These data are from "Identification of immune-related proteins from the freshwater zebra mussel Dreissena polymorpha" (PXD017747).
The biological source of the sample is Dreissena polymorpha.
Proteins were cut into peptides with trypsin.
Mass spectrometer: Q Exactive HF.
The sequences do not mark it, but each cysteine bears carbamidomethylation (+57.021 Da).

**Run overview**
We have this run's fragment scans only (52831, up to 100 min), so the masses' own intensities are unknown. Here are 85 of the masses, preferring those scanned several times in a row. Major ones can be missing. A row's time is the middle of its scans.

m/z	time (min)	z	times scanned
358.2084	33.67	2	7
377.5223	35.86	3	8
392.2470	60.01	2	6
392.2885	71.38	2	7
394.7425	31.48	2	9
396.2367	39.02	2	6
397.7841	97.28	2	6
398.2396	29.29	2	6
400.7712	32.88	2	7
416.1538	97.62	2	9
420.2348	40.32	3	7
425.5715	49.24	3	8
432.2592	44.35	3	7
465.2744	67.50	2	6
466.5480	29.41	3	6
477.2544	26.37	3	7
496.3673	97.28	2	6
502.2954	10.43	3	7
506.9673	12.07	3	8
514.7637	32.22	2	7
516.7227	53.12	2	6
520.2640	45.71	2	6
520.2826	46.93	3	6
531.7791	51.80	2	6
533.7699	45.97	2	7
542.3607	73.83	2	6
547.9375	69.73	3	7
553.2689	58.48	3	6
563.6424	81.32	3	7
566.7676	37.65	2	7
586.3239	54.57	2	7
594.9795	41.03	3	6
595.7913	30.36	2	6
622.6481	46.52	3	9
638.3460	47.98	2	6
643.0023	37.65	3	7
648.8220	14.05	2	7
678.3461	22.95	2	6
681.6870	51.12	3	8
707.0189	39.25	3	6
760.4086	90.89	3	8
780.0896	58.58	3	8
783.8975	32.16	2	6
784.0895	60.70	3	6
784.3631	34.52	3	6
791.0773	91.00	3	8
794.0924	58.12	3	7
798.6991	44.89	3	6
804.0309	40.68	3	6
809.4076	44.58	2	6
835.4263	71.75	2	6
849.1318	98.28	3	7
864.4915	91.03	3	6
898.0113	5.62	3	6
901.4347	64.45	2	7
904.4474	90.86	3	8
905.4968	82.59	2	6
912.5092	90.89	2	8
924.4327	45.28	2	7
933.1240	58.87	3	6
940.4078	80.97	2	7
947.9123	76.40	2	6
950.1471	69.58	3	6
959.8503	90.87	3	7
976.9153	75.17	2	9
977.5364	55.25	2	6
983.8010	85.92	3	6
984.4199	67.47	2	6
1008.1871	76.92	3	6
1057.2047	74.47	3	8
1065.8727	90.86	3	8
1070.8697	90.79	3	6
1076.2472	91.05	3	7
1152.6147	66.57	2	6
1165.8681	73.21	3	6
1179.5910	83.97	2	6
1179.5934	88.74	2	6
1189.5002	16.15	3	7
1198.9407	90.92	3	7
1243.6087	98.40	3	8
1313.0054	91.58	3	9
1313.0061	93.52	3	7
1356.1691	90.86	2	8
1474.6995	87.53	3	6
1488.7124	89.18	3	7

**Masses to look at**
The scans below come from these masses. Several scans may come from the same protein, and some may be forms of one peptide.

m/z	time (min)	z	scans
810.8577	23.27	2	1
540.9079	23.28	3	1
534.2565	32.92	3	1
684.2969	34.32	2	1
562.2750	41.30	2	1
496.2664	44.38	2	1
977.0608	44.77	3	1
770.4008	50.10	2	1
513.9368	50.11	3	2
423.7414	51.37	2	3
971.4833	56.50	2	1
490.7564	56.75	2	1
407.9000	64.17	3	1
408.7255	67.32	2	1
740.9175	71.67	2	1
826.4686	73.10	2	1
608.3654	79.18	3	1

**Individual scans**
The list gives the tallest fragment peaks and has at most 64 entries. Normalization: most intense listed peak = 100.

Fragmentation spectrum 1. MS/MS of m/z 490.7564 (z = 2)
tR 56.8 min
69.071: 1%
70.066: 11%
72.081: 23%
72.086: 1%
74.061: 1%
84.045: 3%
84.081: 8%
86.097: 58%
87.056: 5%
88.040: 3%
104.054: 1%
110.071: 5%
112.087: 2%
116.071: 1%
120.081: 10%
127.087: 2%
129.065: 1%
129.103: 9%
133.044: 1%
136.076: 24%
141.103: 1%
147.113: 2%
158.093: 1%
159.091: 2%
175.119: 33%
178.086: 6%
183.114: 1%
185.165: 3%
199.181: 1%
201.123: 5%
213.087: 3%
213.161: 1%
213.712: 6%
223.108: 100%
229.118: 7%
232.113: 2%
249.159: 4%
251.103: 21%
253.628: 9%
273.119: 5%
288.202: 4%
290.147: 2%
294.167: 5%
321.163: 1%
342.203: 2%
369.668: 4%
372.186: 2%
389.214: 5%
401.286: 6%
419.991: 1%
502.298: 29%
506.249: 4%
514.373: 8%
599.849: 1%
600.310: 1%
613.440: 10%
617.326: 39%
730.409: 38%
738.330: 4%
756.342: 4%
ID: SYIDLVDR
Est. probability: 99%
Ions assigned:
ion	m/z
y1	175.119
y2	290.147
y3	389.214
y4	502.298
y5	617.326
y6	730.409
b2	251.103
y1-NH3	158.093
y2-NH3	273.119
y3-NH3	372.186
a2	223.108
internal LV-CO	185.165
internal ID-CO	201.123
internal LV	213.161
internal ID	229.118
internal IDL	342.203
imm(V)	72.081
imm(L/I)	86.097
imm(D)	88.040
imm(R-NH3)	112.087
imm(Y)	136.076

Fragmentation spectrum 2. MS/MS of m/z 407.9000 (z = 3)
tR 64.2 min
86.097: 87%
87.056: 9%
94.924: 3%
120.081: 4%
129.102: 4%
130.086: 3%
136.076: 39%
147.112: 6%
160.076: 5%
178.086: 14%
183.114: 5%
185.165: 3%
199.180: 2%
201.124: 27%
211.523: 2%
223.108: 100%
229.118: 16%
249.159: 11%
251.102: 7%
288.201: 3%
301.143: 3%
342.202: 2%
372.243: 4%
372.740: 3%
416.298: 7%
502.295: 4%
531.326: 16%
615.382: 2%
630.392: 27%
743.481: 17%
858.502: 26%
Compared with scan 1, the neutral mass is about 241.18 Da heavier. The peaks in common include that scan's b2. Moved by the same mass: that scan's y1 to 416.298 (y3 here), y2 to 531.326 (y4 here), y3 to 630.392 (y5 here), y4 to 743.481 (y6 here), y5 to 858.502 (y7 here).
ID: SYIDLVDRLK
Est. probability: 99%
Ions assigned:
ion	m/z
y1	147.112
y3	416.298
y4	531.326
y5	630.392
y6	743.481
y6++	372.243
y7	858.502
b2	251.102
y1-H2O	129.102
y1-NH3	130.086
a2	223.108
internal ID-CO	201.124
internal ID	229.118
internal IDL	342.202
imm(L/I)	86.097
imm(Y)	136.076

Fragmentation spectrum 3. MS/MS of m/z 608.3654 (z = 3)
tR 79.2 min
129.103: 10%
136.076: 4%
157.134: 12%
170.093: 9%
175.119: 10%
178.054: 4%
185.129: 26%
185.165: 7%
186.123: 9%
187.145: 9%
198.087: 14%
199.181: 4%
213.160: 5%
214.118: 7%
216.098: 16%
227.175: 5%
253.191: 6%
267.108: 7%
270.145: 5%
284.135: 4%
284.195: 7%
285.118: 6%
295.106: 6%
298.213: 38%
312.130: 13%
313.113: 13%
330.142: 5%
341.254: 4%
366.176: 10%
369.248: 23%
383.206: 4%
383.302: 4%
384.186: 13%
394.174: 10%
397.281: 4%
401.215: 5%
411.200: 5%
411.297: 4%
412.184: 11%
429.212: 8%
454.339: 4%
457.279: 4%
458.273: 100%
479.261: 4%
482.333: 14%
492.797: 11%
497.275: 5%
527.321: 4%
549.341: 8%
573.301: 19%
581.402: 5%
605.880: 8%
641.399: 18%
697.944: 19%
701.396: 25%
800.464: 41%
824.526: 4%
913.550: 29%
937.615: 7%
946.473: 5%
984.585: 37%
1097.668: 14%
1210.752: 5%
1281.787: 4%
ID: GGTNVIALLAIVKDPVSR
Est. probability: 99%
Ions assigned:
ion	m/z
y1	175.119
y4	458.273
y5	573.301
y6	701.396
y7	800.464
y8	913.550
y8++	457.279
y9	984.585
y9++	492.797
y10	1097.668
y10++	549.341
y11	1210.752
y11++	605.880
y12	1281.787
y12++	641.399
y13++	697.944
b3	216.098
b4	330.142
b5	429.212
b3-H2O	198.087
b4-H2O	312.130
b4-NH3	313.113
b5-H2O	411.200
b5-NH3	412.184
a5	401.215
internal IA-CO	157.134
internal IA	185.129
internal VI-CO	185.165
internal NV-CO	186.123
internal LL-CO	199.181
internal VI	213.160
internal NV	214.118
internal LL	227.175
internal VIA	284.195
internal IAL	298.213
internal IVK	341.254
internal ALLA	369.248
internal VIAL	397.281
internal IALL	411.297

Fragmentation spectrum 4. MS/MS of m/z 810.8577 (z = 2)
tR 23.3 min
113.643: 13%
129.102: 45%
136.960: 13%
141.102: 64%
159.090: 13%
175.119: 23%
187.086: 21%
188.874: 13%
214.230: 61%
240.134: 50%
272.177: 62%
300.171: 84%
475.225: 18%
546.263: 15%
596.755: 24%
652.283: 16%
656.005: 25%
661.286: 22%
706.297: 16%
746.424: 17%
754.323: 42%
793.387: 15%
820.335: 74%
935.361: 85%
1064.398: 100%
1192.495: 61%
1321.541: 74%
ID: LWEKEDNCAGGGER
Est. probability: 99%
Ions assigned:
ion	m/z
y1	175.119
y5	475.225
y6	546.263
y7	706.297
y8	820.335
y9	935.361
y10	1064.398
y11	1192.495
y11++	596.755
y12	1321.541
y12++	661.286
y13++	754.323
b2	300.171
a2	272.177
imm(W)	159.090

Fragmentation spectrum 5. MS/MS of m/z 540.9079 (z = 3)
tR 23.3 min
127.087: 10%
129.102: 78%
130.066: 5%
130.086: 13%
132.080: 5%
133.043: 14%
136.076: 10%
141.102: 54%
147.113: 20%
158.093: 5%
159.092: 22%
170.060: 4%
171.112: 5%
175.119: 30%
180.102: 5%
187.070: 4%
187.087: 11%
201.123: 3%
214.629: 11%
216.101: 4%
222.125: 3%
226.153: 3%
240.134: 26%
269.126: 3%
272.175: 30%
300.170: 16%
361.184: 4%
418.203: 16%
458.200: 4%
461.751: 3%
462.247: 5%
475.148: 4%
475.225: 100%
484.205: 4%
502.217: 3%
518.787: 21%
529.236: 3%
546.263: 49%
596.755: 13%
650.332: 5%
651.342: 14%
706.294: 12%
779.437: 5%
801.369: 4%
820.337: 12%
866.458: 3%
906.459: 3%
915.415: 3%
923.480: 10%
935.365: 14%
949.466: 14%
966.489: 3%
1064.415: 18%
Same neutral mass as scan 4, at another charge and at about the same time. Shared peaks include scan 4's y1, y5, y6, y7, y8, y9, y10 and y11++.
ID: LWEKEDNCAGGGER
Est. probability: 99%
Ions assigned:
ion	m/z
y1	175.119
y3	361.184
y4	418.203
y5	475.225
y6	546.263
y7	706.294
y8	820.337
y9	935.365
y10	1064.415
y11++	596.755
b2	300.170
b6	801.369
b7	915.415
y1-NH3	158.093
y5-NH3	458.200
y6-NH3	529.236
a2	272.175
internal GE	187.070
internal EKED	502.217
imm(C(cam))	133.043
imm(W)	159.092

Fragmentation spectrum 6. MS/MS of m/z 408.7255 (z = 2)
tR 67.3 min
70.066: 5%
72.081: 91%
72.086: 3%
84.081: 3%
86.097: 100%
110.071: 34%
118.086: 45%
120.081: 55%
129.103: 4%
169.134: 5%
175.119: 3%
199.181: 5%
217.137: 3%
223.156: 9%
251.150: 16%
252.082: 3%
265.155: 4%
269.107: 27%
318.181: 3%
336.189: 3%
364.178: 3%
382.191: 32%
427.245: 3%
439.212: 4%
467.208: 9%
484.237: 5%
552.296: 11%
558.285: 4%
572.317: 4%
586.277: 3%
ID: IMHLGFV
Est. probability: 90%
Ions assigned:
ion	m/z
y1	118.086
y2	265.155
y5	572.317
b3	382.191
b5	552.296
b3-H2O	364.178
a2	217.137
internal HL-CO	223.156
internal HL	251.150
internal MH	269.107
internal LGF	318.181
internal MHLG	439.212
imm(V)	72.081
imm(L/I)	86.097
imm(H)	110.071
imm(F)	120.081

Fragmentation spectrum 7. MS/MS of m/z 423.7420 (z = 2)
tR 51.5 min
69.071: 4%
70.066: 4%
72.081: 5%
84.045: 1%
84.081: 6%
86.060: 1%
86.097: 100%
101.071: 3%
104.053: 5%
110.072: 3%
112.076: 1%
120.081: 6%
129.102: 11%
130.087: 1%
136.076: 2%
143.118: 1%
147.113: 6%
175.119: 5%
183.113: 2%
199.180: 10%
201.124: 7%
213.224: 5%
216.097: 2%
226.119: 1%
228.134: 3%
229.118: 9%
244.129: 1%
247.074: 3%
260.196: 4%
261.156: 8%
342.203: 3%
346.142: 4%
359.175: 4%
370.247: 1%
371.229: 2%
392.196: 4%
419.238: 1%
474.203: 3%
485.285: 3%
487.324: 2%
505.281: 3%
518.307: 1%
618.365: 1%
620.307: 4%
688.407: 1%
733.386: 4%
ID: ILDLMNK
Est. probability: 65%
Competing matches: IDLLMNK [15%]; LDILMNK [15%]
Ions assigned for the first candidate:
ion	m/z
y1	147.113
y2	261.156
y3	392.196
y4	505.281
y5	620.307
y6	733.386
b3	342.203
y1-H2O	129.102
y1-NH3	130.087
y2-NH3	244.129
a2	199.180
internal LD-CO	201.124
internal LD	229.118
internal LMN	359.175
internal DLMN	474.203
imm(K-NH3)	84.081
imm(L/I)	86.097
imm(M)	104.053

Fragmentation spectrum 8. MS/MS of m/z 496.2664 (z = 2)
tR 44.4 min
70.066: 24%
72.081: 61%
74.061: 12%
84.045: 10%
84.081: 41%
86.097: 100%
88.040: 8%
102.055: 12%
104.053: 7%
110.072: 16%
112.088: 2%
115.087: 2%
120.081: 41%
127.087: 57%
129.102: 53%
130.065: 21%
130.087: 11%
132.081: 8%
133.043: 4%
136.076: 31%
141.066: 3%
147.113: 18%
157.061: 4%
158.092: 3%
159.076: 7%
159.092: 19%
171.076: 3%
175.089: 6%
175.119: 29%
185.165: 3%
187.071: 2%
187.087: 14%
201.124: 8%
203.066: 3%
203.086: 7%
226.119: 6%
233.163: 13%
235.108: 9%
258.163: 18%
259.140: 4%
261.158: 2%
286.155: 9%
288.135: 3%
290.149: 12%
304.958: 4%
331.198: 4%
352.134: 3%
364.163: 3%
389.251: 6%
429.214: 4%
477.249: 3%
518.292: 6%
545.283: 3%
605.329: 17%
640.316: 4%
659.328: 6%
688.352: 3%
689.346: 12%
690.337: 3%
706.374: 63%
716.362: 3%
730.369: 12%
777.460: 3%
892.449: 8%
ID: VWTSELTR
Est. probability: 99%
Ions assigned:
ion	m/z
y1	175.119
y3	389.251
y4	518.292
y5	605.329
y6	706.374
y7	892.449
b2	286.155
b6	716.362
y1-NH3	158.092
y2-NH3	259.140
y6-NH3	689.346
a2	258.163
internal WT	288.135
imm(V)	72.081
imm(T)	74.061
imm(E-H2O)	84.045
imm(L/I)	86.097
imm(E)	102.055
imm(R-NH3)	112.088
imm(W)	159.092

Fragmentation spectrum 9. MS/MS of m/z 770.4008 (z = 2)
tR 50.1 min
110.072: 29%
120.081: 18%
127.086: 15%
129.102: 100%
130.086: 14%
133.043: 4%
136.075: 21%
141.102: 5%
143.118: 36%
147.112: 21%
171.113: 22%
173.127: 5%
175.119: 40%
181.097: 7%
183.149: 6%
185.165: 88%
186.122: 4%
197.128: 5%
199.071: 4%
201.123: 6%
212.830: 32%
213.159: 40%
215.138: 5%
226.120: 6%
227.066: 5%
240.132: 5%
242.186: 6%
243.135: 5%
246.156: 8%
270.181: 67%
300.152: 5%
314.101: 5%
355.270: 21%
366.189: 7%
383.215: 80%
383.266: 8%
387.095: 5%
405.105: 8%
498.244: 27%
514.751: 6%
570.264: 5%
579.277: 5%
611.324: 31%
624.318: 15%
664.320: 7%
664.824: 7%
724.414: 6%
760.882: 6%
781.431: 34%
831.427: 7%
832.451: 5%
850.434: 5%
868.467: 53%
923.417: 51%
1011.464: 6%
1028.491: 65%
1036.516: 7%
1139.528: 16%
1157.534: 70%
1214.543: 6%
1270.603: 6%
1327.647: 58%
ID: VIGIECSGIIDHAR
Est. probability: 99%
Ions assigned:
ion	m/z
y1	175.119
y2	246.156
y3	383.215
y4	498.244
y5	611.324
y6	724.414
y7	781.431
y8	868.467
y9	1028.491
y9++	514.751
y10	1157.534
y10++	579.277
y11	1270.603
y12	1327.647
y12++	664.320
b2	213.159
b3	270.181
b4	383.266
y3-NH3	366.189
y9-NH3	1011.464
y10-H2O	1139.528
y10-H2O++	570.264
a2	185.165
a3	242.186
a4	355.270
internal IG-CO	143.118
internal IG	171.113
internal IE-CO	215.138
internal IE	243.135
imm(H)	110.072
imm(C(cam))	133.043
y12++ iso1	664.824

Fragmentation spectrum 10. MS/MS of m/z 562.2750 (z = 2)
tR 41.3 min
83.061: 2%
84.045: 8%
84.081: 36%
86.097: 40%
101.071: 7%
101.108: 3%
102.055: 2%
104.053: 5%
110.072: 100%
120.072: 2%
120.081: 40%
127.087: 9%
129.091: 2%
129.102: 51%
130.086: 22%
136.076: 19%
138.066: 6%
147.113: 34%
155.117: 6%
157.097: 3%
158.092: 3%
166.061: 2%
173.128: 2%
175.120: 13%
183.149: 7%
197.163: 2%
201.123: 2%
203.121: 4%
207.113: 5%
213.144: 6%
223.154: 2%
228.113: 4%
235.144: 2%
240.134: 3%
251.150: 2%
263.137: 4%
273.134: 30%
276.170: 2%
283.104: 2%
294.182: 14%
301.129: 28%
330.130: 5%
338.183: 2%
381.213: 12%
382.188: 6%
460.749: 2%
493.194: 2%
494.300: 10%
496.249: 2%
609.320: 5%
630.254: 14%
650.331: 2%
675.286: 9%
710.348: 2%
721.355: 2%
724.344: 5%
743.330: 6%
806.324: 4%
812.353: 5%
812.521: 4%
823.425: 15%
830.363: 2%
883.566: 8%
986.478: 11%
ID: HYVDDISFK
Est. probability: 99%
Ions assigned:
ion	m/z
y1	147.113
y2	294.182
y3	381.213
y4	494.300
y5	609.320
y6	724.344
y7	823.425
y8	986.478
b2	301.129
b5	630.254
b6	743.330
b7	830.363
y1-H2O	129.102
y1-NH3	130.086
y2-H2O	276.170
b3-H2O	382.188
b7-H2O	812.353
a2	273.134
internal IS-CO	173.128
internal IS	201.123
internal YV-CO	235.144
internal YV	263.137
internal VDD	330.130
internal YVDD	493.194
imm(K-NH3)	84.081
imm(L/I)	86.097
imm(K)	101.108
imm(H)	110.072
imm(F)	120.081
imm(Y)	136.076

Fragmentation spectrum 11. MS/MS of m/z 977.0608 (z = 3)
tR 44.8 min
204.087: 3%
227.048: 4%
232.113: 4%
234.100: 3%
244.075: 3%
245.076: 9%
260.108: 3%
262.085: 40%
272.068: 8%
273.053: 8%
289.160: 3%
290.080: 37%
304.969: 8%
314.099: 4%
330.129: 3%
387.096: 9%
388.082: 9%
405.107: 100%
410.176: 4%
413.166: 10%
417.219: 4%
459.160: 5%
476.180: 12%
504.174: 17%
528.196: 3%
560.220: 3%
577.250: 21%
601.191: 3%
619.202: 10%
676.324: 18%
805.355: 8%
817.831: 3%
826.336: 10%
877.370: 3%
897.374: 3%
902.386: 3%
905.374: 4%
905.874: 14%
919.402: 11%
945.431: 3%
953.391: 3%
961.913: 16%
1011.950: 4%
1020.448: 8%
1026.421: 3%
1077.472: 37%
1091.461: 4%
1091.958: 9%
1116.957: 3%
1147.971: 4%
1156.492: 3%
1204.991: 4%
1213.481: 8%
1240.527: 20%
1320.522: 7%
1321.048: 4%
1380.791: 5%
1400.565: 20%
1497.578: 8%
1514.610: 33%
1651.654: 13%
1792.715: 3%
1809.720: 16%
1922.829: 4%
ID: CEDVDECVIGTHNCYGTNEVCQNR
Est. probability: 99%
Ions assigned:
ion	m/z
y2	289.160
y3	417.219
y4	577.250
y5	676.324
y6	805.355
y7	919.402
y8	1020.448
y9	1077.472
y10	1240.527
y11	1400.565
y12	1514.610
y13	1651.654
y13++	826.336
y15	1809.720
y15++	905.374
y16	1922.829
y16++	961.913
y18++	1091.461
y20++	1213.481
b2	290.080
b3	405.107
b4	504.174
b5	619.202
y4-NH3	560.220
y7-NH3	902.386
y12-NH3	1497.578
y13-NH3++	817.831
y15-NH3	1792.715
y16-NH3++	953.391
y20-NH3++	1204.991
b2-H2O	272.068
b3-H2O	387.096
b5-H2O	601.191
a2	262.085
a4	476.180
internal ED	245.076
internal CV	260.108
internal DVD	330.129
internal GTHN	410.176
y18++ iso1	1091.958

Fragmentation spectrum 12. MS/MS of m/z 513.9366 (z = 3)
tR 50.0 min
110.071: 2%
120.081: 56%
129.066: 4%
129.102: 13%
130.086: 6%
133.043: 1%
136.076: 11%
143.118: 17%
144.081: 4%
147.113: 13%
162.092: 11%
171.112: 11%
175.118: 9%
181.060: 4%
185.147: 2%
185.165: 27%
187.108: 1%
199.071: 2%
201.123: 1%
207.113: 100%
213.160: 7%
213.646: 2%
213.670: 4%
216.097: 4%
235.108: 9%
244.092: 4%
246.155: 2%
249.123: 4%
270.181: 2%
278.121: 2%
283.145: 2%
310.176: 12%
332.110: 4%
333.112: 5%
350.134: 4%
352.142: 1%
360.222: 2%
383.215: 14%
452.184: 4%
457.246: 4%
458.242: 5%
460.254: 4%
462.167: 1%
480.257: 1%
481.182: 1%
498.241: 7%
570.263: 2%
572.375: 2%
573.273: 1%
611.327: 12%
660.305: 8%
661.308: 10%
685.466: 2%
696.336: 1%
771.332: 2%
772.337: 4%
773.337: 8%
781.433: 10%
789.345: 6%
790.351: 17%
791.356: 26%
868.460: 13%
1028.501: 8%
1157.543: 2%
The same neutral mass as scan 9, in a different charge state and at about the same time. The peaks in common include scan 9's y2, y3, y4, y5, y7, y8, y9 and y10.
ID: VIGIECSGIIDHAR
Est. probability: 99%
Ions assigned:
ion	m/z
y1	175.118
y2	246.155
y3	383.215
y4	498.241
y5	611.327
y7	781.433
y8	868.460
y9	1028.501
y10	1157.543
b2	213.160
b3	270.181
y10-H2O++	570.263
a2	185.165
imm(H)	110.071
imm(C(cam))	133.043

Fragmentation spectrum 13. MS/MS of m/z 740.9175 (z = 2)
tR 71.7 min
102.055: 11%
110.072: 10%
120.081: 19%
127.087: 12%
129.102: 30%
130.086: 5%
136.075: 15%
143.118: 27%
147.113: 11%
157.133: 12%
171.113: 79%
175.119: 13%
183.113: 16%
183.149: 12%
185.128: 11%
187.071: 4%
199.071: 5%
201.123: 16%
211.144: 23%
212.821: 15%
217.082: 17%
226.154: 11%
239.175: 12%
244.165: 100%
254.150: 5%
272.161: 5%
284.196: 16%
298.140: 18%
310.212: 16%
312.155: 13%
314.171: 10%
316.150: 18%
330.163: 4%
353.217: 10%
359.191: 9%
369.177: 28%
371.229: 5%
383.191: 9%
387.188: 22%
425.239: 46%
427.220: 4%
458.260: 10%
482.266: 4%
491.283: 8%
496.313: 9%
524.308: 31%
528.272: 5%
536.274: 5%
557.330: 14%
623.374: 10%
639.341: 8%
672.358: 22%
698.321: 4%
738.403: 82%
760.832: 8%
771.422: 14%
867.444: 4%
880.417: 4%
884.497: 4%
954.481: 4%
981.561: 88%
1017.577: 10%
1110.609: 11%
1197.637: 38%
ID: VAISEPLVDVVDPK
Est. probability: 99%
Ions assigned:
ion	m/z
y1	147.113
y2	244.165
y3	359.191
y4	458.260
y5	557.330
y6	672.358
y7	771.422
y8	884.497
y9	981.561
y9++	491.283
y10	1110.609
y11	1197.637
b2	171.113
b3	284.196
b4	371.229
y1-H2O	129.102
y1-NH3	130.086
y2-H2O	226.154
b4-H2O	353.217
b5-H2O	482.266
a2	143.118
internal AI-CO	157.133
internal IS-H2O	183.113
internal PL-CO	183.149
internal AI	185.128
internal SE-H2O	199.071
internal IS	201.123
internal PL	211.144
internal SE	217.082
internal AIS-H2O	254.150
internal AIS	272.161
internal PLV	310.212
internal VDP	312.155
internal VDV	314.171
internal ISE	330.163
internal PLVD	425.239
internal ISEP	427.220
internal PLVDV	524.308
internal PLVDVV	623.374
imm(E)	102.055

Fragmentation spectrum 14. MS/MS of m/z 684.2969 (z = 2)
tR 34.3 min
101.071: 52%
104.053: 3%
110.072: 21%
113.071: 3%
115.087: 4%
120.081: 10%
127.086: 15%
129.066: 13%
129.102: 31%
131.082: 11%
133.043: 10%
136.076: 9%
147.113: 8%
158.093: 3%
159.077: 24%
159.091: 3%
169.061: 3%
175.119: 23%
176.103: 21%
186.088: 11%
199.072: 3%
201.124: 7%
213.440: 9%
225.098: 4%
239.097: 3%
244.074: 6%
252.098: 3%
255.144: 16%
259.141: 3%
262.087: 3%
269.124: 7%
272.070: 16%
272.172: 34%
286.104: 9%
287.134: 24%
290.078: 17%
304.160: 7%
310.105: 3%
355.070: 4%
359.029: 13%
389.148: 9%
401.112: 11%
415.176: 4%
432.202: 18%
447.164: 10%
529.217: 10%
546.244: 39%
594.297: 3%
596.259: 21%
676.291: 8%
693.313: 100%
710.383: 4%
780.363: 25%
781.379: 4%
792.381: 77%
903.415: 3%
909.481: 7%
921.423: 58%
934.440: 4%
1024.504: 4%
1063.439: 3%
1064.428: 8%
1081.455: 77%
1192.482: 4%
ID: TGQCEVFNCPR
Est. probability: 99%
Ions assigned:
ion	m/z
y1	175.119
y2	272.172
y3	432.202
y4	546.244
y5	693.313
y6	792.381
y7	921.423
y8	1081.455
b2	159.077
b3	287.134
b4	447.164
y1-NH3	158.093
y2-NH3	255.144
y3-NH3	415.176
y4-NH3	529.217
y5-NH3	676.291
y7-H2O	903.415
y8-H2O	1063.439
y8-NH3	1064.428
y9-NH3	1192.482
y9-H2O++	596.259
b3-H2O	269.124
a2	131.082
a3	259.141
internal GQ	186.088
internal CE-CO	262.087
internal CE-H2O	272.070
internal CE	290.078
internal CEV	389.148
imm(Q)	101.071
imm(F)	120.081
imm(C(cam))	133.043

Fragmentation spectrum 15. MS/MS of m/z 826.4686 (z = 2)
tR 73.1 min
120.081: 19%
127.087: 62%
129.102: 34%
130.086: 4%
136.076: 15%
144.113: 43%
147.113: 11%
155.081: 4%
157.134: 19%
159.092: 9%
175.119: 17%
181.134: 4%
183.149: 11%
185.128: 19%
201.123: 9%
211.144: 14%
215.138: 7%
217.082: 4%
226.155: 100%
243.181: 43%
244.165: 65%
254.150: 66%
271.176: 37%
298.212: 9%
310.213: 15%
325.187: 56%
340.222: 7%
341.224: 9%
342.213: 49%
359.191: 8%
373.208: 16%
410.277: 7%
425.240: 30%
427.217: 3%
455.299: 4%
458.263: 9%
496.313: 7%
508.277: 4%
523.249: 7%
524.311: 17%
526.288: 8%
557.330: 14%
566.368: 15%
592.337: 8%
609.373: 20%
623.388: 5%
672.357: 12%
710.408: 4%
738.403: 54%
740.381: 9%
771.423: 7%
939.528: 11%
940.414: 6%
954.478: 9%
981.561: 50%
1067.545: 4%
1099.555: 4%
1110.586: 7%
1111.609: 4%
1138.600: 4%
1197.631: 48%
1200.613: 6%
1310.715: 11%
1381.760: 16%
Compared with scan 13, the neutral mass is about 171.10 Da heavier. Shared peaks include scan 13's y3, y4, y5, y6, y7, y9, y10 and y11. Moved by the same mass: scan 13's b2 to 342.213 (b3 here), b3 to 455.299 (b4 here).
ID: K[Carbamyl]VAISEPLVDVVDPK
Est. probability: 90%
Ions assigned:
ion	m/z
y1	147.113
y2	244.165
y3	359.191
y4	458.263
y5	557.330
y6	672.357
y7	771.423
y9	981.561
y10	1110.586
y11	1197.631
y12	1310.715
y13	1381.760
b2	271.176
b3	342.213
b4	455.299
y1-H2O	129.102
y1-NH3	130.086
y2-H2O	226.155
b2-NH3	254.150
b3-NH3	325.187
b5-H2O	524.311
a1	144.113
a2	243.181
internal AI-CO	157.134
internal PL-CO	183.149
internal AI	185.128
internal IS	201.123
internal PL	211.144
internal SE	217.082
internal PLV	310.213
internal PLVD	425.240
internal ISEP	427.217

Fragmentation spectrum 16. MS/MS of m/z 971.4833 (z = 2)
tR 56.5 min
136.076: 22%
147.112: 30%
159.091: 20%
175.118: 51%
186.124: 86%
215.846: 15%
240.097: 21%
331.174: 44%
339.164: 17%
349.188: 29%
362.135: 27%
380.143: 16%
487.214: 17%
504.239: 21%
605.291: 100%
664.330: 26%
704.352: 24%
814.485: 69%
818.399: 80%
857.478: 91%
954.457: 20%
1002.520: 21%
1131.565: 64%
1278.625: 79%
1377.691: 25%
ID: GKYSEVFEAINVTNNEK
Est. probability: 99%
Ions assigned:
ion	m/z
y1	147.112
y4	504.239
y5	605.291
y6	704.352
y7	818.399
y9	1002.520
y10	1131.565
y11	1278.625
y12	1377.691
b2	186.124
b3	349.188
b6	664.330
y4-NH3	487.214
b3-H2O	331.174
internal YSE-H2O	362.135
internal YSE	380.143
imm(Y)	136.076

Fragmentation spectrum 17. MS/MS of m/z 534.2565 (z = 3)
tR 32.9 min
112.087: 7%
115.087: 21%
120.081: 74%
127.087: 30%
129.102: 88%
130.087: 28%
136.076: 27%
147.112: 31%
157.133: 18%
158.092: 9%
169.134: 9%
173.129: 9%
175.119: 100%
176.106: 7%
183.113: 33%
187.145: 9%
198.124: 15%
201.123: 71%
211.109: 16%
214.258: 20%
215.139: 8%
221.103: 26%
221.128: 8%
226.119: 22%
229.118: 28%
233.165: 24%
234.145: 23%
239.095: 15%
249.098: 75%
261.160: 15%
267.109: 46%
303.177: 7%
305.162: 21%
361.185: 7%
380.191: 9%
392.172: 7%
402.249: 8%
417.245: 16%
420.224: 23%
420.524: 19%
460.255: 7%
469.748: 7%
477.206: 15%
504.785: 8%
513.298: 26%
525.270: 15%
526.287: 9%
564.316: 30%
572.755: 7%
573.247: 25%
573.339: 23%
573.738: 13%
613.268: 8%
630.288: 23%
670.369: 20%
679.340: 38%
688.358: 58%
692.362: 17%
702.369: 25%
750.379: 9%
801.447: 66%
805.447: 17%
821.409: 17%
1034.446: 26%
ID: EVLPQGCDHYVQR
Est. probability: 99%
Ions assigned:
ion	m/z
y1	175.119
y2	303.177
y3	402.249
y5	702.369
y8	1034.446
y10++	630.288
y10+++	420.524
b2	229.118
y1-NH3	158.092
y9-H2O++	572.755
y9-NH3++	573.247
b2-H2O	211.109
a2	201.123
imm(R-NH3)	112.087
imm(Y)	136.076

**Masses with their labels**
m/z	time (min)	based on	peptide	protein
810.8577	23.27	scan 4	LWEKEDNCAGGGER	Uncharacterized protein (A0A9D4S6R4)
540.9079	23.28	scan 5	LWEKEDNCAGGGER	Uncharacterized protein (A0A9D4S6R4)
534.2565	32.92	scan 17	EVLPQGCDHYVQR	Sulfide:quinone oxidoreductase, mitochondrial (A0A9D4L8D0)
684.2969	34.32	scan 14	TGQCEVFNCPR	EGF-like domain-containing protein (A0A9D4MSG1)
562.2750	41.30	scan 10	HYVDDISFK	Uncharacterized protein (A0A9D4S6R4)
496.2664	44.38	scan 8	VWTSELTR	6-phosphofructo-2-kinase domain-containing protein (A0A9D4MMB4)
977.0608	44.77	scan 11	CEDVDECVIGTHNCYGTNEVCQNR	EGF-like domain-containing protein (A0A9D4MSG1)
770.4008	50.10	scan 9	VIGIECSGIIDHAR	type I protein arginine methyltransferase (A0A9D4MKI6)
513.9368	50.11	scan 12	VIGIECSGIIDHAR	type I protein arginine methyltransferase (A0A9D4MKI6)
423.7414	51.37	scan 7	ILDLMNK (uncertain)	-
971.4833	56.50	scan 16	GKYSEVFEAINVTNNEK	non-specific serine/threonine protein kinase (A0A9D4EDE0)
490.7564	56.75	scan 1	SYIDLVDR	ACB domain-containing protein (A0A9D4CDN6)
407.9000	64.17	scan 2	SYIDLVDRLK	ACB domain-containing protein (A0A9D4CDN6)
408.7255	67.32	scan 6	IMHLGFV	Sulfide:quinone oxidoreductase, mitochondrial (A0A9D4L8D0)
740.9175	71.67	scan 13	VAISEPLVDVVDPK	type I protein arginine methyltransferase (A0A9D4MKI6)
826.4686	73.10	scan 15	K[Carbamyl]VAISEPLVDVVDPK	type I protein arginine methyltransferase (A0A9D4MKI6)
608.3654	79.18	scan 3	GGTNVIALLAIVKDPVSR	non-specific serine/threonine protein kinase (A0A9D4EDE0)

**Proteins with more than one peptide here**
- Scans 1 and 2: 2 peptides of ACB domain-containing protein (DPMN_064346, A0A9D4CDN6). These scans cover residues 72-81 of its 85 residues.
- Scans 3 and 16: 2 peptides of non-specific serine/threonine protein kinase (DPMN_178067, A0A9D4EDE0). These scans cover residues 14-30 and 56-73 of its 207 residues.
- Scans 4, 5 and 10: 2 peptides of Uncharacterized protein (DPMN_018846, A0A9D4S6R4). These scans cover residues 51-64 and 87-95 of its 162 residues.
- Scans 6 and 17: 2 peptides of Sulfide:quinone oxidoreductase, mitochondrial (DPMN_095651, A0A9D4L8D0). These scans cover residues 27-39 and 370-376 of its 376 residues.
- Scans 9, 12, 13 and 15: 3 peptides of type I protein arginine methyltransferase (DPMN_001207, A0A9D4MKI6). These scans cover residues 91-104 and 208-222 of its 272 residues.
- Scans 11 and 14: 2 peptides of EGF-like domain-containing protein (DPMN_004896, A0A9D4MSG1). These scans cover residues 229-252 and 363-373 of its 903 residues.